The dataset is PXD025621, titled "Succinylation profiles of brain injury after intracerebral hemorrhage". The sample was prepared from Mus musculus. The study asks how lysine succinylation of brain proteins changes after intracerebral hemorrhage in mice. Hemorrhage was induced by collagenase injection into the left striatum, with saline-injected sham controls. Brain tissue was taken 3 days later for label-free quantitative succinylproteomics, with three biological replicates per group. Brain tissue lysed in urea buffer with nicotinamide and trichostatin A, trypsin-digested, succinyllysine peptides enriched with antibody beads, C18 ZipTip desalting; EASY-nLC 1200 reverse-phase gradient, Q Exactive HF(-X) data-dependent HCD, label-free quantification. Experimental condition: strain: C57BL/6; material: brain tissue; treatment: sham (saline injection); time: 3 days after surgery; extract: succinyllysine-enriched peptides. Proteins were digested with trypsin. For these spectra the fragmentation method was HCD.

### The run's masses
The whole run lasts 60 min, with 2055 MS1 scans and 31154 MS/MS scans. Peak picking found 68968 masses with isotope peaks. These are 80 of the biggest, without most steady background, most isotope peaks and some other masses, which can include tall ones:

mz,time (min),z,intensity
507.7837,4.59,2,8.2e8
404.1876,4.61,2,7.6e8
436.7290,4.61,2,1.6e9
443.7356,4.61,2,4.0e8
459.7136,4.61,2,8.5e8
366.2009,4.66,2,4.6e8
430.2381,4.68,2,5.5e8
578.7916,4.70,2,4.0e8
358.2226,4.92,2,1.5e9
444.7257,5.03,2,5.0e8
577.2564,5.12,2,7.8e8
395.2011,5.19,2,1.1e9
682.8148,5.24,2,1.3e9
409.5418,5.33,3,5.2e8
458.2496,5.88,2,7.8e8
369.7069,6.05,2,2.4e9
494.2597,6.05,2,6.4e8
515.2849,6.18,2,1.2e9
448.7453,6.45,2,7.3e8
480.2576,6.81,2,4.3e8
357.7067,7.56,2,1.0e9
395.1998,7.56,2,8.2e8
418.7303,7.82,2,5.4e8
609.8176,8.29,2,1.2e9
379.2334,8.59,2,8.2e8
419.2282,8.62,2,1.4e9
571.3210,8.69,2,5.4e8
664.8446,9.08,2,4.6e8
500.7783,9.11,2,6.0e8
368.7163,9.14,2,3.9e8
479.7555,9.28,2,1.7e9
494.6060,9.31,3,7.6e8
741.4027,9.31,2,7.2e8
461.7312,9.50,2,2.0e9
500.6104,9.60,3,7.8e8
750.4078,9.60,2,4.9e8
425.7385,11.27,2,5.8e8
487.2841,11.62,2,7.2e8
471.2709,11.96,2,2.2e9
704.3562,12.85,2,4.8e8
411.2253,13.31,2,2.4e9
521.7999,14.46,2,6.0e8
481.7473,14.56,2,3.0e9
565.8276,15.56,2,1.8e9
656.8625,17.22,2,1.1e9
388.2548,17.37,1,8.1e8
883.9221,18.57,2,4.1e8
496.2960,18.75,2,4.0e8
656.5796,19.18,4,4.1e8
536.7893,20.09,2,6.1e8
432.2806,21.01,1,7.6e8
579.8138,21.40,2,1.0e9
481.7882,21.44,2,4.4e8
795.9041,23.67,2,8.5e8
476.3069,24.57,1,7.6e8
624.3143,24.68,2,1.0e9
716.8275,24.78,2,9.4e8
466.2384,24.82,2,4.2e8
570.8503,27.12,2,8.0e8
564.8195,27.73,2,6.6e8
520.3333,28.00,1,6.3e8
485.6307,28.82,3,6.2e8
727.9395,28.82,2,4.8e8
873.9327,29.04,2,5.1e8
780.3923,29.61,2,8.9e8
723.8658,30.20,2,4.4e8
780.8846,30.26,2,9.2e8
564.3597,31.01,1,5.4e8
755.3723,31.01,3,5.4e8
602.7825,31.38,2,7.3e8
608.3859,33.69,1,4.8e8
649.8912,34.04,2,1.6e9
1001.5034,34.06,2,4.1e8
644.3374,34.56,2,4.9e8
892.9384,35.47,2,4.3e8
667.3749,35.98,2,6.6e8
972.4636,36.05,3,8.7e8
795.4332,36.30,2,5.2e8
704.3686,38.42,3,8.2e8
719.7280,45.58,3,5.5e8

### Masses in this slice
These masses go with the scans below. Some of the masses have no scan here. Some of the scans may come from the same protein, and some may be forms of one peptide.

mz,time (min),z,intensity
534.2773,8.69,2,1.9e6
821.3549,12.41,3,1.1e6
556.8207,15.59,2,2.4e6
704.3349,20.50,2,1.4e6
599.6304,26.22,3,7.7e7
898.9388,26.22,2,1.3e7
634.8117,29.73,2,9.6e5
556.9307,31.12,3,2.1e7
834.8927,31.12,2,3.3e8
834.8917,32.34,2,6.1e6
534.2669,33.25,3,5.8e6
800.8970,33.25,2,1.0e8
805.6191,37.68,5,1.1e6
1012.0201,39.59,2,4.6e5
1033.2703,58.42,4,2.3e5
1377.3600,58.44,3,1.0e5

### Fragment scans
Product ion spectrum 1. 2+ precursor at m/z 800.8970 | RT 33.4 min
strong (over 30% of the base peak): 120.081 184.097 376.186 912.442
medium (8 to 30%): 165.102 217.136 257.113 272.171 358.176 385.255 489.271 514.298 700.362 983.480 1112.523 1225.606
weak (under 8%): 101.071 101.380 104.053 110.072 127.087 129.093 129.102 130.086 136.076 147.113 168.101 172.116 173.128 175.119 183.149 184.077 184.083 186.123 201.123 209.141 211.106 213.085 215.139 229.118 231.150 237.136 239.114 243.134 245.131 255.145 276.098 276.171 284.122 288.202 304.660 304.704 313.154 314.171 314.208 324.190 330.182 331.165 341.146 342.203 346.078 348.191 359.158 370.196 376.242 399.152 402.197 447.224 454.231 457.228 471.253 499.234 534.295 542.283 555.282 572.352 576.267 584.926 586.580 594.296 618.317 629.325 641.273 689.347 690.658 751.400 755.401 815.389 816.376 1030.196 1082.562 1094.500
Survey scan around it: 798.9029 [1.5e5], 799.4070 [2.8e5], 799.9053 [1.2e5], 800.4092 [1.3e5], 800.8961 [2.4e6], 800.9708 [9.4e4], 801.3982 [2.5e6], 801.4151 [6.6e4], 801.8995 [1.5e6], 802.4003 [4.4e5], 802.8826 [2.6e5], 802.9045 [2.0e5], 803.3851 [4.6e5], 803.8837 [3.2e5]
Marked peaks:
  175.12 y1 +R
  272.17 y2 +P
  385.26 y3 +L
  514.30 y4 +E
  629.33 y5 +D
  700.36 y6 +A
  815.39 y7 +D
  912.44 y8 +P
  983.48 y9 +A
  1112.52 y10 +E
  1225.61 y11 +L
  376.19 b2 +FK(+100.02)
  489.27 b3 +L
  618.32 b4 +E
  689.35 b5 +A
  255.15 y2-NH3
  358.18 b2-H2O
  359.16 b2-NH3
  348.19 a2
  213.09 internal PD
  215.14 internal LE-CO
  243.13 internal LE
  284.12 internal APD
  314.17 internal LEA
  314.21 internal K(+100.02)L-CO
  342.20 internal K(+100.02)L
  399.15 internal PDAD
  542.28 internal K(+100.02)LEA
  120.08 imm(F)
Putative IDs:
- FK(+100.02)LEAPDADELPR (firm, 99%)

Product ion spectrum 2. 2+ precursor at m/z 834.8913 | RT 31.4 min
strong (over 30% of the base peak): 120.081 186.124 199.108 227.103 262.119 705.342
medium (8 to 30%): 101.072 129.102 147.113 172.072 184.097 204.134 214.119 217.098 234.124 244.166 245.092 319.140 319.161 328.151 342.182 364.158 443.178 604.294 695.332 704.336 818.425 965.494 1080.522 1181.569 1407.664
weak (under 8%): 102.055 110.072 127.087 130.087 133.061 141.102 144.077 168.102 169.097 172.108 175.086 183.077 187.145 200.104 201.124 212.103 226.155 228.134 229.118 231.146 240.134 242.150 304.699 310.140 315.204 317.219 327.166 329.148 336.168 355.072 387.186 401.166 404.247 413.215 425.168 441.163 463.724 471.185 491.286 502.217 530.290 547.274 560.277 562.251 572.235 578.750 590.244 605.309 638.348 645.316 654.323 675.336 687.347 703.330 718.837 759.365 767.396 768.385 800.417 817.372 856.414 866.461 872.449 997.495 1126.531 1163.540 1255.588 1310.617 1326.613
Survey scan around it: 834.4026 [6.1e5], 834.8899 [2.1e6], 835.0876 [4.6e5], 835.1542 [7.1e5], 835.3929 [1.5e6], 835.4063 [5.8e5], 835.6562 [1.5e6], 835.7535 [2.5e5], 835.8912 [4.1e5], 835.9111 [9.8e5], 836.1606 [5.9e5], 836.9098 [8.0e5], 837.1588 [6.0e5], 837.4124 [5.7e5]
Marked peaks:
  147.11 y1 +K
  204.13 y2 +G
  319.16 y3 +D
  547.27 y4 +K(+100.02)
  604.29 y5 +G
  705.34 y6 +T
  818.43 y7 +L
  965.49 y8 +F
  1080.52 y9 +D
  1181.57 y10 +T
  1310.62 y11 +E
  1407.66 y12 +P
  704.34 y12++
  262.12 b2 +FN
  129.10 y1-H2O
  130.09 y1-NH3
  186.12 y2-H2O
  800.42 y7-H2O
  695.33 y12-H2O++
  245.09 b2-NH3
  471.19 b4-NH3
  572.24 b5-NH3
  234.12 a2
  310.14 internal PET-H2O
  328.15 internal PET
  387.19 internal TGK(+100.02)
  401.17 internal GK(+100.02)D
  443.18 internal PETD
  502.22 internal TGK(+100.02)D
  590.24 internal PETDF
  703.33 internal PETDFL
  102.06 imm(E)
  120.08 imm(F)
Putative IDs:
- FNPETDFLTGK(+100.02)DGK (firm, 99%)

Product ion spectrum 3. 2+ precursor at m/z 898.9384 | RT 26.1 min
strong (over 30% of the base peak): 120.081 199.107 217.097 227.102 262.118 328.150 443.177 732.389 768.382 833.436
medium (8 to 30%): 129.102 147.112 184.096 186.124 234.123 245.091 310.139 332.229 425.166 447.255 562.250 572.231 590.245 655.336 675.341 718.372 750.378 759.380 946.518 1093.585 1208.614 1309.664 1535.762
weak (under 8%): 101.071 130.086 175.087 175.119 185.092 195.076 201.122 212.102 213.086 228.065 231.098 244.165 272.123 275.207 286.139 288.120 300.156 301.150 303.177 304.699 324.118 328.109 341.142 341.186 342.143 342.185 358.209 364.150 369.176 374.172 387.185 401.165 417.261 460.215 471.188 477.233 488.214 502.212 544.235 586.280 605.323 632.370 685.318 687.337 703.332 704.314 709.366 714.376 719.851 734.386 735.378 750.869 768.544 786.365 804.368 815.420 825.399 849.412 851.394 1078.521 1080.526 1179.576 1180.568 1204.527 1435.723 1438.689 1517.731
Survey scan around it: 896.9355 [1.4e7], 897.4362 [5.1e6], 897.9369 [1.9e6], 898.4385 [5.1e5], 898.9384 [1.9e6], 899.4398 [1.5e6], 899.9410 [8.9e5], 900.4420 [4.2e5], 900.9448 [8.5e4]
Against scan 2, this peptide measures about 128.09 Da heavier. The peaks in common include that scan's b2 and y1. Shifted by that mass: that scan's y2 to 332.23 (y3 here), y3 to 447.26 (y4 here), y5 to 732.39 (y6 here), y6 to 833.44 (y7 here), y7 to 946.52 (y8 here).
Marked peaks:
  147.11 y1 +K
  275.21 y2 +K
  332.23 y3 +G
  447.26 y4 +D
  732.39 y6 +GK(+100.02)
  833.44 y7 +T
  946.52 y8 +L
  1093.59 y9 +F
  1208.61 y10 +D
  1309.66 y11 +T
  655.34 y11++
  719.85 y12++ +E
  1535.76 y13 +P
  768.38 y13++
  825.40 y14++ +N
  262.12 b2 +FN
  488.21 b4 +PE
  129.10 y1-H2O
  130.09 y1-NH3
  714.38 y6-H2O
  815.42 y7-H2O
  759.38 y13-H2O++
  245.09 b2-NH3
  342.14 b3-NH3
  471.19 b4-NH3
  572.23 b5-NH3
  234.12 a2
  460.22 a4
  186.12 internal GK
  199.11 internal PE-CO
  212.10 internal NP
  213.09 internal ET-H2O
  227.10 internal PE
  231.10 internal ET
  286.14 internal GK(+100.02)
  301.15 internal DGK
  310.14 internal PET-H2O
  328.15 internal PET
  364.15 internal TDF
  369.18 internal TGK(+100.02)-H2O
  387.19 internal TGK(+100.02)
  401.17 internal GK(+100.02)D
  443.18 internal PETD
  477.23 internal TDFL
  502.21 internal TGK(+100.02)D
  590.25 internal PETDF
  703.33 internal PETDFL
  120.08 imm(F)
Putative IDs:
- FNPETDFLTGK(+100.02)DGKK (firm, 99%)

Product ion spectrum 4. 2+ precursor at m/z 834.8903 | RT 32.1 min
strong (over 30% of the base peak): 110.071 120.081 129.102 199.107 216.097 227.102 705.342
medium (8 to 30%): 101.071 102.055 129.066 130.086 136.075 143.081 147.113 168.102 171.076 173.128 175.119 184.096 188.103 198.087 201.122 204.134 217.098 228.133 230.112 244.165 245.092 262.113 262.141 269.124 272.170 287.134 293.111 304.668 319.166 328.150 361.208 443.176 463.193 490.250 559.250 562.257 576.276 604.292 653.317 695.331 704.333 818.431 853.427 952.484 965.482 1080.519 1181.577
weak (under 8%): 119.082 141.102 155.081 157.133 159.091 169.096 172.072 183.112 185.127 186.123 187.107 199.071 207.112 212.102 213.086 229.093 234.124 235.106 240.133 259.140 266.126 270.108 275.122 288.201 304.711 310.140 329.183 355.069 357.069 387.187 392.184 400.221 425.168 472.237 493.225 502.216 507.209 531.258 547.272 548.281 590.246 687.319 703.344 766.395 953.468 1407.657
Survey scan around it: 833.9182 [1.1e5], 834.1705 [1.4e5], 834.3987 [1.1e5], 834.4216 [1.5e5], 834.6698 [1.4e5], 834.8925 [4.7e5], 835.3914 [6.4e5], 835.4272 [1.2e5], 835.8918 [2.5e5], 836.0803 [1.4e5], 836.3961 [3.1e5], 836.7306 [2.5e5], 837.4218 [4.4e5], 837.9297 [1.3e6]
The same precursor as scan 2. Recurring here: that scan's y5, y6, y7, y8, y9, y10, y12 and y12++.
Marked peaks:
  147.11 y1 +K
  204.13 y2 +G
  319.17 y3 +D
  547.27 y4 +K(+100.02)
  604.29 y5 +G
  705.34 y6 +T
  818.43 y7 +L
  965.48 y8 +F
  1080.52 y9 +D
  1181.58 y10 +T
  1407.66 y12 +PE
  704.33 y12++
  262.11 b2 +FN
  129.10 y1-H2O
  130.09 y1-NH3
  186.12 y2-H2O
  187.11 y2-NH3
  687.32 y6-H2O
  695.33 y12-H2O++
  245.09 b2-NH3
  234.12 a2
  310.14 internal PET-H2O
  328.15 internal PET
  387.19 internal TGK(+100.02)
  443.18 internal PETD
  502.22 internal TGK(+100.02)D
  590.25 internal PETDF
  102.06 imm(E)
  120.08 imm(F)
Putative IDs:
- FNPETDFLTGK(+100.02)DGK (firm, 99%)

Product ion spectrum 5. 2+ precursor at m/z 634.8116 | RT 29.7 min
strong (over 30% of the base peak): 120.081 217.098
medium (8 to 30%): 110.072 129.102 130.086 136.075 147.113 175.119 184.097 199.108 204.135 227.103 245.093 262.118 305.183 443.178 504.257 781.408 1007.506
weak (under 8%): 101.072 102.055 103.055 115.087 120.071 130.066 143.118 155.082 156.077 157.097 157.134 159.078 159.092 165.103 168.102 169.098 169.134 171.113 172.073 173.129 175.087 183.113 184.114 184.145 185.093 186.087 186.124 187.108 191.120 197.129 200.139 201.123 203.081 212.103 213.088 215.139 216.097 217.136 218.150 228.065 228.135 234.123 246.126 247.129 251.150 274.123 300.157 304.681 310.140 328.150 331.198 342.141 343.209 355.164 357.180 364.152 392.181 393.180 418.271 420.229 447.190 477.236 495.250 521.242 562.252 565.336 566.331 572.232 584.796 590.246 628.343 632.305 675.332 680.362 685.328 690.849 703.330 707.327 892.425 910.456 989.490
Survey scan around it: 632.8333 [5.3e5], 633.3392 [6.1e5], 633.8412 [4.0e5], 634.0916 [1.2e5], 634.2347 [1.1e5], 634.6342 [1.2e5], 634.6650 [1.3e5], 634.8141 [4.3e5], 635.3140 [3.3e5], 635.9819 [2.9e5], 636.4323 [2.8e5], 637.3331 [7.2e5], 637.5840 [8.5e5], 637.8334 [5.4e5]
Relative to scan 4, the neutral mass is about 400.16 Da lighter. Recurring here: scan 4's b2, y1 and y2. Shifted by that mass: that scan's y6 to 305.18 (y3 here), y7 to 418.27 (y4 here), y8 to 565.34 (y5 here), y9 to 680.36 (y6 here), y10 to 781.41 (y7 here).
Marked peaks:
  147.11 y1 +K
  204.14 y2 +G
  305.18 y3 +T
  418.27 y4 +L
  565.34 y5 +F
  680.36 y6 +D
  781.41 y7 +T
  910.46 y8 +E
  1007.51 y9 +P
  504.26 y9++
  262.12 b2 +FN
  129.10 y1-H2O
  130.09 y1-NH3
  186.12 y2-H2O
  187.11 y2-NH3
  989.49 y9-H2O
  495.25 y9-H2O++
  245.09 b2-NH3
  572.23 b5-NH3
  234.12 a2
  159.08 internal TG
  197.13 internal LT-H2O
  199.11 internal PE-CO
  212.10 internal NP
  215.14 internal LT
  227.10 internal PE
  310.14 internal PET-H2O
  328.15 internal PET
  364.15 internal TDF
  443.18 internal PETD
  477.24 internal TDFL
  590.25 internal PETDF
  703.33 internal PETDFL
  102.06 imm(E)
  120.08 imm(F)
Putative IDs:
- FNPETDFLTGK (firm, 99%)

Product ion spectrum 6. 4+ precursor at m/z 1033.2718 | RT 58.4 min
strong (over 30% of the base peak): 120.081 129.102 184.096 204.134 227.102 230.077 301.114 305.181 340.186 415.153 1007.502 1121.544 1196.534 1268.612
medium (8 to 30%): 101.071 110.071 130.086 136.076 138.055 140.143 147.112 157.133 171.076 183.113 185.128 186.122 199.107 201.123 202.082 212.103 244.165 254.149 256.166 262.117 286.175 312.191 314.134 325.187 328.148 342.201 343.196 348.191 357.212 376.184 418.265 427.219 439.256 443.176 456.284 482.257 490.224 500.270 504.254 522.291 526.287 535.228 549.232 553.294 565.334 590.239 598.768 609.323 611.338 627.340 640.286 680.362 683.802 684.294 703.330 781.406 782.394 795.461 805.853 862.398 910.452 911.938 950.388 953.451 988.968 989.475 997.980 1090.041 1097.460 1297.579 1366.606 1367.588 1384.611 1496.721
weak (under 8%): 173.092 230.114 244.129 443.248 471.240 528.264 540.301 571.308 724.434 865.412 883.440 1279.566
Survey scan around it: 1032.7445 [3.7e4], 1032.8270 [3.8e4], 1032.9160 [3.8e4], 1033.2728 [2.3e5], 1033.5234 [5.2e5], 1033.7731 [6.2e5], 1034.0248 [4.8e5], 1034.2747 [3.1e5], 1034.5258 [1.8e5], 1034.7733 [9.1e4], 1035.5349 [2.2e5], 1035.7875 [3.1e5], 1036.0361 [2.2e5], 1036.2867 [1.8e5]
Compared with scan 5, the neutral mass is about 2861.45 Da heavier. The peaks in common include scan 5's y3, y4, y5, y6, y7, y8, y9 and y9++.
Marked peaks:
  147.11 y1 +K
  204.13 y2 +G
  305.18 y3 +T
  418.27 y4 +L
  565.33 y5 +F
  680.36 y6 +D
  781.41 y7 +T
  910.45 y8 +E
  1007.50 y9 +P
  504.25 y9++
  1121.54 y10 +N
  1268.61 y11 +F
  1496.72 y12 +K(+100.02)
  230.08 b2 +ND
  301.11 b3 +A
  415.15 b4 +N
  950.39 b9
  1097.46 b10 +F
  549.23 b10++
  1196.53 b11 +V
  598.77 b11++
  1297.58 b12 +T
  1384.61 b13 +S
  805.85 b15++ +PE
  862.40 b16++ +I
  911.94 b17++ +V
  997.98 b19++ +TA
  1090.04 b21++ +LA
  129.10 y1-H2O
  130.09 y1-NH3
  186.12 y2-H2O
  201.12 y4-NH3++
  1279.57 b12-H2O
  640.29 b12-H2O++
  1366.61 b13-H2O
  1367.59 b13-NH3
  683.80 b13-H2O++
  684.29 b13-NH3++
  953.45 b18-H2O++
  988.97 b19-H2O++
  202.08 a2
  157.13 internal AL-CO
  173.09 internal TA
  185.13 internal AL
  199.11 internal PE-CO
  212.10 internal NP
  227.10 internal PE
  230.11 internal AGT
  256.17 internal ALA
  262.12 internal FN
  286.18 internal TAL
  314.13 internal SPE
  328.15 internal PET
  340.19 internal PEI
  342.20 internal LK(+100.02)
  343.20 internal IAGT
  348.19 internal FVT
  357.21 internal TALA
  376.18 internal K(+100.02)F
  427.22 internal SPEI
  439.26 internal PEIV
  443.18 internal PETD
  443.25 internal TLK(+100.02)
  500.27 internal GTLK(+100.02)
  540.30 internal PEIVT
  611.34 internal PEIVTA
  703.33 internal PETDFL
  110.07 imm(H)
  120.08 imm(F)
  989.48 b19-H2O++ isotope
Putative IDs:
- NDANPETHAFVTSPEIVTALAIAGTLK(+100.02)FNPETDFLTGK (firm, 99%)

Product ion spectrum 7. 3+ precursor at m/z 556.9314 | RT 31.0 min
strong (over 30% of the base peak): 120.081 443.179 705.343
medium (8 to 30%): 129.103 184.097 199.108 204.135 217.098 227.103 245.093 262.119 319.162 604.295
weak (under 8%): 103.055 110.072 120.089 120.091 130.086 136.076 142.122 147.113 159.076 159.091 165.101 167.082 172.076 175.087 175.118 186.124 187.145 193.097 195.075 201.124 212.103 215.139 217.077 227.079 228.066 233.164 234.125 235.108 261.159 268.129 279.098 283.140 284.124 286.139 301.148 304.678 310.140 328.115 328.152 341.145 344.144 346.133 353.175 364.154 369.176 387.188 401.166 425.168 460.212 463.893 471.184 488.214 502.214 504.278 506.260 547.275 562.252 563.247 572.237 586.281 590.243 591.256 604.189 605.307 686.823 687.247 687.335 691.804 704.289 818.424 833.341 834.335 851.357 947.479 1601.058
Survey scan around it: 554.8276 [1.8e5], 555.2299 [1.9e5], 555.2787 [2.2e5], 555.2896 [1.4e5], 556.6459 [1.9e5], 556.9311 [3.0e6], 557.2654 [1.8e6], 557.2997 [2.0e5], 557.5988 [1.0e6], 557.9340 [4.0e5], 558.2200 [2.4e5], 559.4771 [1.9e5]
Same neutral mass as scan 2, in a different charge state and at about the same time. Recurring here: scan 2's b2, y1, y2, y3, y4, y5, y6 and y7.
Marked peaks:
  147.11 y1 +K
  204.14 y2 +G
  319.16 y3 +D
  547.28 y4 +K(+100.02)
  604.30 y5 +G
  705.34 y6 +T
  353.18 y6++
  818.42 y7 +L
  262.12 b2 +FN
  488.21 b4 +PE
  704.29 b6 +TD
  851.36 b7 +F
  129.10 y1-H2O
  130.09 y1-NH3
  186.12 y2-H2O
  301.15 y3-H2O
  586.28 y5-H2O
  687.34 y6-H2O
  947.48 y8-H2O
  245.09 b2-NH3
  471.18 b4-NH3
  572.24 b5-NH3
  833.34 b7-H2O
  834.34 b7-NH3
  234.13 a2
  159.08 internal TG
  187.15 internal LT-CO
  199.11 internal PE-CO
  212.10 internal NP
  215.14 internal LT
  227.10 internal PE
  233.16 internal FL-CO
  261.16 internal FL
  286.14 internal GK(+100.02)
  310.14 internal PET-H2O
  328.15 internal PET
  341.15 internal NPE
  344.14 internal K(+100.02)D
  364.15 internal TDF
  369.18 internal TGK(+100.02)-H2O
  387.19 internal TGK(+100.02)
  401.17 internal GK(+100.02)D
  443.18 internal PETD
  502.21 internal TGK(+100.02)D
  590.24 internal PETDF
  120.08 imm(F)
Putative IDs:
- FNPETDFLTGK(+100.02)DGK (firm, 99%)

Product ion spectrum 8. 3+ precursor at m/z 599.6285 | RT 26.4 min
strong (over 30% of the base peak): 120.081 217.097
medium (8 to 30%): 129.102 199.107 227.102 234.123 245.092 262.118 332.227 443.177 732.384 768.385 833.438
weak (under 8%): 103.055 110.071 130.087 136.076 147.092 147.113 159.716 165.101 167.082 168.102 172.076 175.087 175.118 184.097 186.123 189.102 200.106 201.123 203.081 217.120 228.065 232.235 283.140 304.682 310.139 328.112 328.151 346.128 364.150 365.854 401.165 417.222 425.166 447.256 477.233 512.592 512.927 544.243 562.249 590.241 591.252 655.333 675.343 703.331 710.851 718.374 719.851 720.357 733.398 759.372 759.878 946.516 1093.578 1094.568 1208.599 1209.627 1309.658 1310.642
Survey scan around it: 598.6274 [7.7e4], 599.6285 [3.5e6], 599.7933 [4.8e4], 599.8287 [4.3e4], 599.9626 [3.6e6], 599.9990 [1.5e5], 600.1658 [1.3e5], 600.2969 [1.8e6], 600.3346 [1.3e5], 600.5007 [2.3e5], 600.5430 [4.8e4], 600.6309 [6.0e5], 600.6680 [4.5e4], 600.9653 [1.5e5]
The same neutral mass as scan 3, in a different charge state and at about the same time. Recurring here: scan 3's y7, y8, y9, y10, y11, y11++, y12++ and y13++.
Marked peaks:
  147.11 y1 +K
  332.23 y3 +GK
  447.26 y4 +D
  732.38 y6 +GK(+100.02)
  833.44 y7 +T
  417.22 y7++
  946.52 y8 +L
  1093.58 y9 +F
  1208.60 y10 +D
  1309.66 y11 +T
  655.33 y11++
  719.85 y12++ +E
  768.39 y13++ +P
  512.59 y13+++
  262.12 b2 +FN
  129.10 y1-H2O
  130.09 y1-NH3
  710.85 y12-H2O++
  759.37 y13-H2O++
  759.88 y13-NH3++
  245.09 b2-NH3
  234.12 a2
  186.12 internal GK
  199.11 internal PE-CO
  227.10 internal PE
  310.14 internal PET-H2O
  328.15 internal PET
  364.15 internal TDF
  401.17 internal GK(+100.02)D
  443.18 internal PETD
  477.23 internal TDFL
  590.24 internal PETDF
  703.33 internal PETDFL
  120.08 imm(F)
  512.93 y13+++ isotope
  720.36 y12++ isotope
Putative IDs:
- FNPETDFLTGK(+100.02)DGKK (firm, 99%)

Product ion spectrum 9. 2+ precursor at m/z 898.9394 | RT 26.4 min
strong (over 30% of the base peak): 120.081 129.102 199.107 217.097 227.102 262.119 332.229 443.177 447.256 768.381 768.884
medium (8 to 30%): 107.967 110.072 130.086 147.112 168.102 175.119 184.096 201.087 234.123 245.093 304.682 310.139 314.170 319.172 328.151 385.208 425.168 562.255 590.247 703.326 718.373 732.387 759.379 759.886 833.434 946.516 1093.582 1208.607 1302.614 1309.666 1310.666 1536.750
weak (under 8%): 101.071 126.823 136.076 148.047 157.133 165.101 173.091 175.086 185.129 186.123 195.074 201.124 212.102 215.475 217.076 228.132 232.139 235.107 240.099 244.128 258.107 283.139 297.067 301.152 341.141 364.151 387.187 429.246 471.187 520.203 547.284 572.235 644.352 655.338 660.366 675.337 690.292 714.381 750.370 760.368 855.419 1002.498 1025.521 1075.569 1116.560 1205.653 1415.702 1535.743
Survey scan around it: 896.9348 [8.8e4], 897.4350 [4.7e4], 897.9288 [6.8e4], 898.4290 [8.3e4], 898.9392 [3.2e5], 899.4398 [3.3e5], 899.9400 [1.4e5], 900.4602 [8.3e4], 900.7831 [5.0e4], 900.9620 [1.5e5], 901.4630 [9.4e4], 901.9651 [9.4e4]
The same neutral mass as scan 8, at another charge and at about the same time. The peaks in common include that scan's y6, y7, y8, y9, y10, y11, y11++ and y13++.
Marked peaks:
  147.11 y1 +K
  332.23 y3 +GK
  447.26 y4 +D
  732.39 y6 +GK(+100.02)
  833.43 y7 +T
  946.52 y8 +L
  1093.58 y9 +F
  1208.61 y10 +D
  1309.67 y11 +T
  655.34 y11++
  1535.74 y13 +PE
  768.38 y13++
  262.12 b2 +FN
  129.10 y1-H2O
  130.09 y1-NH3
  429.25 y4-H2O
  714.38 y6-H2O
  1075.57 y9-H2O
  759.38 y13-H2O++
  245.09 b2-NH3
  471.19 b4-NH3
  572.24 b5-NH3
  234.12 a2
  301.15 internal DGK
  310.14 internal PET-H2O
  328.15 internal PET
  364.15 internal TDF
  387.19 internal TGK(+100.02)
  443.18 internal PETD
  590.25 internal PETDF
  703.33 internal PETDFL
  120.08 imm(F)
  759.89 y13-H2O++ isotope
  768.88 y13++ isotope
  1310.67 y11 isotope
Putative IDs:
- FNPETDFLTGK(+100.02)DGKK (firm, 99%)

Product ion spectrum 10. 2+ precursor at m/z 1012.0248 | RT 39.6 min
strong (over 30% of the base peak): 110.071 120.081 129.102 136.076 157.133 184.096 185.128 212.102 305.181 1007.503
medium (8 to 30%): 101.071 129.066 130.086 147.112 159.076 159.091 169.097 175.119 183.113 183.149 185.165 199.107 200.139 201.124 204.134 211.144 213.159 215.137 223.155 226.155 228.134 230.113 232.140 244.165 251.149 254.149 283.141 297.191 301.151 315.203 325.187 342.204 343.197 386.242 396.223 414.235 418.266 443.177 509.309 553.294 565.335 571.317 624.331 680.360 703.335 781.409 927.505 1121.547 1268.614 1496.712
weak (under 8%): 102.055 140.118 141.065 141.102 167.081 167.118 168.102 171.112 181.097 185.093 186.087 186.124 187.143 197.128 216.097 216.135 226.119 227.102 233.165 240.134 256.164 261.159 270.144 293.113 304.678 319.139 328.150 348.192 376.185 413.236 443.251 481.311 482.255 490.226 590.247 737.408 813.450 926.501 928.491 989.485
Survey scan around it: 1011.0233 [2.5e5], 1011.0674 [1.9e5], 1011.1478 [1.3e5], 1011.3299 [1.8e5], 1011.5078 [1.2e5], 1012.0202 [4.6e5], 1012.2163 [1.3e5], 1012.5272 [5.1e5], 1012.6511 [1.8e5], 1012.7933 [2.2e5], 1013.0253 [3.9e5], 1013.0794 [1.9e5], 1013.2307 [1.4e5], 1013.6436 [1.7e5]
Relative to scan 6, the neutral mass is about 2107.02 Da lighter. Recurring here: scan 6's y4, y5, y6, y7, y9, y10, y11 and y12.
Marked peaks:
  147.11 y1 +K
  204.13 y2 +G
  305.18 y3 +T
  418.27 y4 +L
  565.34 y5 +F
  680.36 y6 +D
  781.41 y7 +T
  1007.50 y9 +PE
  1121.55 y10 +N
  1268.61 y11 +F
  1496.71 y12 +K(+100.02)
  185.13 b2 +AI
  256.16 b3 +A
  414.24 b5 +GT
  129.10 y1-H2O
  130.09 y1-NH3
  186.12 y2-H2O
  989.49 y9-H2O
  167.12 b2-H2O
  396.22 b5-H2O
  509.31 b6-H2O
  157.13 a2
  386.24 a5
  212.10 internal AGT-H2O
  230.11 internal AGT
  328.15 internal PET
  343.20 internal IAGT
  376.19 internal DFL
  443.18 internal PETD
  443.25 internal TLK(+100.02)
  490.23 internal K(+100.02)FN
  590.25 internal PETDF
  102.06 imm(E)
  120.08 imm(F)
Putative IDs:
- AIAGTLK(+100.02)FNPETDFLTGK (good, 90%)

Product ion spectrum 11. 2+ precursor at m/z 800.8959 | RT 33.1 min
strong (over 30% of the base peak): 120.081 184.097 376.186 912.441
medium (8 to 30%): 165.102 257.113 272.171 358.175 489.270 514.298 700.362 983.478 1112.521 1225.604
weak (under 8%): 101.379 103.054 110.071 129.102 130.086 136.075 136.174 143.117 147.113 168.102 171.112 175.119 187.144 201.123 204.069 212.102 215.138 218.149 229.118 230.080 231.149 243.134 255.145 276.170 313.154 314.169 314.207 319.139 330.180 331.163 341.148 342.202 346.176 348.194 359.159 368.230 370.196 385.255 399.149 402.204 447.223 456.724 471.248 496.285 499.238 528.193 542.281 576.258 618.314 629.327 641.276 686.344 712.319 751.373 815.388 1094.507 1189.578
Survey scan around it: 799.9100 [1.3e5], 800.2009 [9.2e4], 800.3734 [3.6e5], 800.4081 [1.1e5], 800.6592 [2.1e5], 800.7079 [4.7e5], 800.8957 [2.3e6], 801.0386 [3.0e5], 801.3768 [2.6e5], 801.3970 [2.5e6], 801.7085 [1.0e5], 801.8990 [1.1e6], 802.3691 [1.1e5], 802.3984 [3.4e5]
Same precursor as scan 1 and at about the same time. The peaks in common include scan 1's y4, y5, y6, y7, y8, y9, y10 and y11.
Marked peaks:
  175.12 y1 +R
  272.17 y2 +P
  385.26 y3 +L
  514.30 y4 +E
  629.33 y5 +D
  700.36 y6 +A
  815.39 y7 +D
  912.44 y8 +P
  456.72 y8++
  983.48 y9 +A
  1112.52 y10 +E
  1225.60 y11 +L
  376.19 b2 +FK(+100.02)
  489.27 b3 +L
  618.31 b4 +E
  255.15 y2-NH3
  368.23 y3-NH3
  496.29 y4-H2O
  1094.51 y10-H2O
  358.18 b2-H2O
  359.16 b2-NH3
  348.19 a2
  215.14 internal LE-CO
  243.13 internal LE
  314.17 internal LEA
  314.21 internal K(+100.02)L-CO
  342.20 internal K(+100.02)L
  399.15 internal PDAD
  471.25 internal K(+100.02)LE
  528.19 internal PDADE
  542.28 internal K(+100.02)LEA
  641.28 internal PDADEL
  120.08 imm(F)
Putative IDs:
- FK(+100.02)LEAPDADELPR (firm, 99%)

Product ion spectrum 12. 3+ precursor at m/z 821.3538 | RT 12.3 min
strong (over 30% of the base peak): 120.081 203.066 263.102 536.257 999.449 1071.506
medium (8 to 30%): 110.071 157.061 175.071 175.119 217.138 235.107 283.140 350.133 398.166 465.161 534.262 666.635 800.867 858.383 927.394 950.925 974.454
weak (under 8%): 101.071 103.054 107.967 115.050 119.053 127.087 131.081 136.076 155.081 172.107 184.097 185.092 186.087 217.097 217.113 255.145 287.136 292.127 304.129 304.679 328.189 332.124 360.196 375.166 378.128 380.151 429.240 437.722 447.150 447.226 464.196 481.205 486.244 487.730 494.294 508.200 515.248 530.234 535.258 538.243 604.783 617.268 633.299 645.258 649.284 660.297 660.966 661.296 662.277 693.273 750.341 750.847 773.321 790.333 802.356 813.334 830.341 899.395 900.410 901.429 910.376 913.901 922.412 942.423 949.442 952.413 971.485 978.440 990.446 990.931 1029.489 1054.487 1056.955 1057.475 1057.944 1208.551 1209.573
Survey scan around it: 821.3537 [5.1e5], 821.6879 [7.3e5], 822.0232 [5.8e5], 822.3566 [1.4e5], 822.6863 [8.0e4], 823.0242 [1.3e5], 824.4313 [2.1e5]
Marked peaks:
  175.12 y1 +R
  360.20 y3 +GQ
  447.23 y4 +S
  534.26 y5 +S
  649.28 y6 +D
  974.45 y8 +PK(+100.02)
  487.73 y8++
  1071.51 y9 +P
  536.26 y9++
  1208.55 y10 +H
  604.78 y10++
  750.34 y12++ +YQ
  800.87 y13++ +T
  858.38 y14++ +D
  922.41 y15++ +Q
  950.93 y16++ +G
  999.45 y17++ +P
  1056.96 y18++ +D
  203.07 b2 +SD
  350.13 b3 +F
  465.16 b4 +D
  1054.49 y9-NH3
  660.30 y11-NH3++
  913.90 y15-NH3++
  942.42 y16-NH3++
  990.45 y17-H2O++
  990.93 y17-NH3++
  332.12 b3-H2O
  447.15 b4-H2O
  175.07 a2
  127.09 internal PG-CO
  155.08 internal PG
  186.09 internal GQ
  235.11 internal DF-CO
  263.10 internal DF
  283.14 internal PGQ
  292.13 internal YQ
  378.13 internal DFD
  398.17 internal DPGQ
  508.20 internal QDTY
  530.23 internal TYQH
  662.28 internal PGQDTY
  101.07 imm(Q)
  110.07 imm(H)
  120.08 imm(F)
  136.08 imm(Y)
  750.85 y12++ isotope
Putative IDs:
- SDFDPGQDTYQHPPK(+100.02)DSSGQR (firm, 99%)

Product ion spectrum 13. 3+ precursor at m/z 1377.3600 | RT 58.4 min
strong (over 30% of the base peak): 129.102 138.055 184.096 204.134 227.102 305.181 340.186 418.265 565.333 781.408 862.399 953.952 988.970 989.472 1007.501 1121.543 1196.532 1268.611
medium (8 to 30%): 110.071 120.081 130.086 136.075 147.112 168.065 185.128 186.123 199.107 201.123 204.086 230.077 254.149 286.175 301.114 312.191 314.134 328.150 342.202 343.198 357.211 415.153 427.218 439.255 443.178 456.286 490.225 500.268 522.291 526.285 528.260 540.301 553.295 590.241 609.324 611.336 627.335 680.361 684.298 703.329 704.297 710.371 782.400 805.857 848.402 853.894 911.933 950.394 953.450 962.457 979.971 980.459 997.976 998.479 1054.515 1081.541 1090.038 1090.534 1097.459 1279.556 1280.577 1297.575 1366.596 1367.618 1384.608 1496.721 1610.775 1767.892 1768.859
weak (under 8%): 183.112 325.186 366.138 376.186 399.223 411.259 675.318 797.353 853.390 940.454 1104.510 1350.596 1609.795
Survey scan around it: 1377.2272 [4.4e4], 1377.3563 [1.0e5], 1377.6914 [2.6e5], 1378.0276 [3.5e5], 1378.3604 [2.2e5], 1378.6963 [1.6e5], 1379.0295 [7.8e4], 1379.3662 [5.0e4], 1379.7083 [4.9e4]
The same neutral mass as scan 6, at another charge and at about the same time. Recurring here: scan 6's y4, y5, y6, y7, y9, y10, y11 and y12.
Marked peaks:
  147.11 y1 +K
  204.13 y2 +G
  305.18 y3 +T
  418.27 y4 +L
  565.33 y5 +F
  680.36 y6 +D
  781.41 y7 +T
  1007.50 y9 +PE
  1121.54 y10 +N
  1268.61 y11 +F
  1496.72 y12 +K(+100.02)
  1609.80 y13 +L
  230.08 b2 +ND
  301.11 b3 +A
  415.15 b4 +N
  950.39 b9
  1097.46 b10 +F
  1196.53 b11 +V
  1297.58 b12 +T
  1384.61 b13 +S
  805.86 b15++ +PE
  862.40 b16++ +I
  911.93 b17++ +V
  962.46 b18++ +T
  997.98 b19++ +A
  1054.52 b20++ +L
  1090.04 b21++ +A
  129.10 y1-H2O
  130.09 y1-NH3
  186.12 y2-H2O
  201.12 y4-NH3++
  1104.51 y10-NH3
  1279.56 b12-H2O
  1366.60 b13-H2O
  684.30 b13-NH3++
  853.39 b16-H2O++
  953.45 b18-H2O++
  988.97 b19-H2O++
  185.13 internal AL
  199.11 internal PE-CO
  227.10 internal PE
  286.18 internal TAL
  314.13 internal SPE
  328.15 internal PET
  340.19 internal PEI
  342.20 internal LK(+100.02)
  343.20 internal IAGT
  357.21 internal TALA
  376.19 internal K(+100.02)F
  427.22 internal SPEI
  439.26 internal PEIV
  443.18 internal PETD
  490.23 internal K(+100.02)FN
  500.27 internal GTLK(+100.02)
  540.30 internal PEIVT
  590.24 internal PETDF
  611.34 internal PEIVTA
  703.33 internal PETDFL
  110.07 imm(H)
  120.08 imm(F)
  853.89 b16-H2O++ isotope
  953.95 b18-H2O++ isotope
  989.47 b19-H2O++ isotope
  998.48 b19++ isotope
  1090.53 b21++ isotope
Putative IDs:
- NDANPETHAFVTSPEIVTALAIAGTLK(+100.02)FNPETDFLTGK (firm, 99%)

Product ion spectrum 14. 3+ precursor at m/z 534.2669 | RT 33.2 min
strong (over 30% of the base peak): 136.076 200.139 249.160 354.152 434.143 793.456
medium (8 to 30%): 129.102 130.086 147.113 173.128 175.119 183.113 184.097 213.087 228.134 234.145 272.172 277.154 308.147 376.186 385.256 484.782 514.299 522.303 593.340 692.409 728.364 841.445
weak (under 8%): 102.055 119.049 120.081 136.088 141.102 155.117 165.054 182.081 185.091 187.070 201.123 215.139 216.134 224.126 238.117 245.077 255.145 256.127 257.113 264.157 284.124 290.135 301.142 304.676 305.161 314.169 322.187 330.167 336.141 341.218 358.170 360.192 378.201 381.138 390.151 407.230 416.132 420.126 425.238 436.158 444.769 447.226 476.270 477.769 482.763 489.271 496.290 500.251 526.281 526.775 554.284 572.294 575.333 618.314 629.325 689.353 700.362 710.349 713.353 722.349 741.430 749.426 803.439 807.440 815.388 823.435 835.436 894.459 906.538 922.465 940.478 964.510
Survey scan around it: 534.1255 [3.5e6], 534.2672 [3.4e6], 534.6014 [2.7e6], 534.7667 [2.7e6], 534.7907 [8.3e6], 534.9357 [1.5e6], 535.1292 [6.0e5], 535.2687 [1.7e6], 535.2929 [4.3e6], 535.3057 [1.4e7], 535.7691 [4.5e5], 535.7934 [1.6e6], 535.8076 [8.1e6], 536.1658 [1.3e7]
The same neutral mass as scan 1, at another charge and at about the same time. Shared peaks include that scan's b5, y1, y2, y3, y4, y5, y6 and y7.
Marked peaks:
  175.12 y1 +R
  272.17 y2 +P
  385.26 y3 +L
  514.30 y4 +E
  629.33 y5 +D
  700.36 y6 +A
  815.39 y7 +D
  376.19 b2 +FK(+100.02)
  489.27 b3 +L
  618.31 b4 +E
  689.35 b5 +A
  255.15 y2-NH3
  496.29 y4-H2O
  102.06 imm(E)
  120.08 imm(F)
Putative IDs:
- FK(+100.02)LEAPDADELPR (good, 90%)

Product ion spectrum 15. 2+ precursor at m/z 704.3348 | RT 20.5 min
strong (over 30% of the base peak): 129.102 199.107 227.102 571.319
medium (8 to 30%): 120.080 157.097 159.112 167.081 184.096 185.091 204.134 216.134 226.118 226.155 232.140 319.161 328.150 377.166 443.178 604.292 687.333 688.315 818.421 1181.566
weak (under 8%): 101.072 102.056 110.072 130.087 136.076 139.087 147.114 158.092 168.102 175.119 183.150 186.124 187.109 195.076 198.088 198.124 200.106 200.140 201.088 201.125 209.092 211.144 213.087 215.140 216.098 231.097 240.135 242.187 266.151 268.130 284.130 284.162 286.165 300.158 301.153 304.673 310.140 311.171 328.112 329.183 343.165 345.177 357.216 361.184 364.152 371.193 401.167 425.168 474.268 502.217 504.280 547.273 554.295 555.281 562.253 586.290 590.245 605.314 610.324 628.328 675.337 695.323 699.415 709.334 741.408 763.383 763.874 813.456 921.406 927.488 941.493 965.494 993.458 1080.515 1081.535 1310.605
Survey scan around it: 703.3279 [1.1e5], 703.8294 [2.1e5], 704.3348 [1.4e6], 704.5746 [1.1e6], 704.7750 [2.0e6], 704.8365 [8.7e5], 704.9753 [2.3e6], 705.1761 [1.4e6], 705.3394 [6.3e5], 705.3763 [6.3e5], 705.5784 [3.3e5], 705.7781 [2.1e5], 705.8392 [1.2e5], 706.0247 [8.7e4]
Compared with scan 4, this peptide measures about 261.11 Da lighter. Recurring here: scan 4's y2, y3, y4, y5, y7, y8, y9 and y10.
Marked peaks:
  147.11 y1 +K
  204.13 y2 +G
  319.16 y3 +D
  547.27 y4 +K(+100.02)
  604.29 y5 +G
  818.42 y7 +LT
  965.49 y8 +F
  1080.52 y9 +D
  1181.57 y10 +T
  1310.61 y11 +E
  227.10 b2 +PE
  328.15 b3 +T
  443.18 b4 +D
  590.25 b5 +F
  129.10 y1-H2O
  130.09 y1-NH3
  186.12 y2-H2O
  187.11 y2-NH3
  301.15 y3-H2O
  586.29 y5-H2O
  687.33 y6-H2O
  688.32 y6-NH3
  209.09 b2-H2O
  310.14 b3-H2O
  425.17 b4-H2O
  199.11 a2
  300.16 a3
  562.25 a5
  695.32 precursor-H2O++
  364.15 internal TDF
  401.17 internal GK(+100.02)D
  502.22 internal TGK(+100.02)D
  102.06 imm(E)
  120.08 imm(F)
Putative IDs:
- PETDFLTGK(+100.02)DGK (good, 90%)

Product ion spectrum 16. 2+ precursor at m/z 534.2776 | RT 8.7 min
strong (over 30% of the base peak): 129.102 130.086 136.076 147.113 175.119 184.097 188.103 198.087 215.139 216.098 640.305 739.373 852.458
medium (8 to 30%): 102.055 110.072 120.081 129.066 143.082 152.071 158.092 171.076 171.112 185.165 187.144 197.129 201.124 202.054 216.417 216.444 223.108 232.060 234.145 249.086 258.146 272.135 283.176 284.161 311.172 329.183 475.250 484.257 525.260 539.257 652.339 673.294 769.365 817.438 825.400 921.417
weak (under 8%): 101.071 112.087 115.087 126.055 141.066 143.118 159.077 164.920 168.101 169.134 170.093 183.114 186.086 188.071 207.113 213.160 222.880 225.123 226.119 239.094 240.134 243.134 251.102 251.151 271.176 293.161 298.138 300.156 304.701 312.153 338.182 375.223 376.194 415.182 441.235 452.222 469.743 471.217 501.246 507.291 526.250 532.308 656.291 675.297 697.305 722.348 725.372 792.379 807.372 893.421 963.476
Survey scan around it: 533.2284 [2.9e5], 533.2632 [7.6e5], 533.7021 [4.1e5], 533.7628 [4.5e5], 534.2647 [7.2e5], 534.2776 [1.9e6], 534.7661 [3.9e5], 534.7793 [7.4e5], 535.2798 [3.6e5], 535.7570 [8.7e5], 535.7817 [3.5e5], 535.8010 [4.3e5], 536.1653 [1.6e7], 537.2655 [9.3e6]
Marked peaks:
  175.12 y1 +R
  452.22 y3 +YN
  539.26 y4 +S
  640.31 y5 +T
  739.37 y6 +V
  852.46 y7 +I
  216.10 b2 +NT
  329.18 b3 +I
  158.09 y1-NH3
  272.14 y2-NH3
  722.35 y6-NH3
  198.09 b2-H2O
  311.17 b3-H2O
  312.15 b3-NH3
  188.10 a2
  112.09 imm(R-NH3)
  136.08 imm(Y)
Putative IDs:
- NTIVTSYNR (firm, 99%)

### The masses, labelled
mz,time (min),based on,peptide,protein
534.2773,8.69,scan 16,NTIVTSYNR,Aco2
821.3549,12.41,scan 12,SDFDPGQDTYQHPPK(+100.02)DSSGQR,Aco2
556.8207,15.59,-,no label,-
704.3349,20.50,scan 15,PETDFLTGK(+100.02)DGK,Aco2
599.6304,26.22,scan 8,FNPETDFLTGK(+100.02)DGKK,Aco2
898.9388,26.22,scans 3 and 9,FNPETDFLTGK(+100.02)DGKK,Aco2
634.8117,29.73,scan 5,FNPETDFLTGK,Aco2
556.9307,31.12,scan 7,FNPETDFLTGK(+100.02)DGK,Aco2
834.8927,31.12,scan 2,FNPETDFLTGK(+100.02)DGK,Aco2
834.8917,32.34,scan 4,FNPETDFLTGK(+100.02)DGK,Aco2
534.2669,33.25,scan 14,FK(+100.02)LEAPDADELPR,Aco2
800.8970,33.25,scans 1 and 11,FK(+100.02)LEAPDADELPR,Aco2
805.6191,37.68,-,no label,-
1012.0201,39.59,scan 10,AIAGTLK(+100.02)FNPETDFLTGK,Aco2
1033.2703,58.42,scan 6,NDANPETHAFVTSPEIVTALAIAGTLK(+100.02)FNPETDFLTGK,Aco2
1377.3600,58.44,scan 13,NDANPETHAFVTSPEIVTALAIAGTLK(+100.02)FNPETDFLTGK,Aco2

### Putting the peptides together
- Scans 1, 2, 3, 4, 5, 6, 7, 8, 9, 10, 11, 12, 13, 14, 15 and 16: 9 peptides of Aconitate hydratase, mitochondrial (Aco2, Q99KI0). These scans cover residues 466-474 and 480-555 of its 780 residues.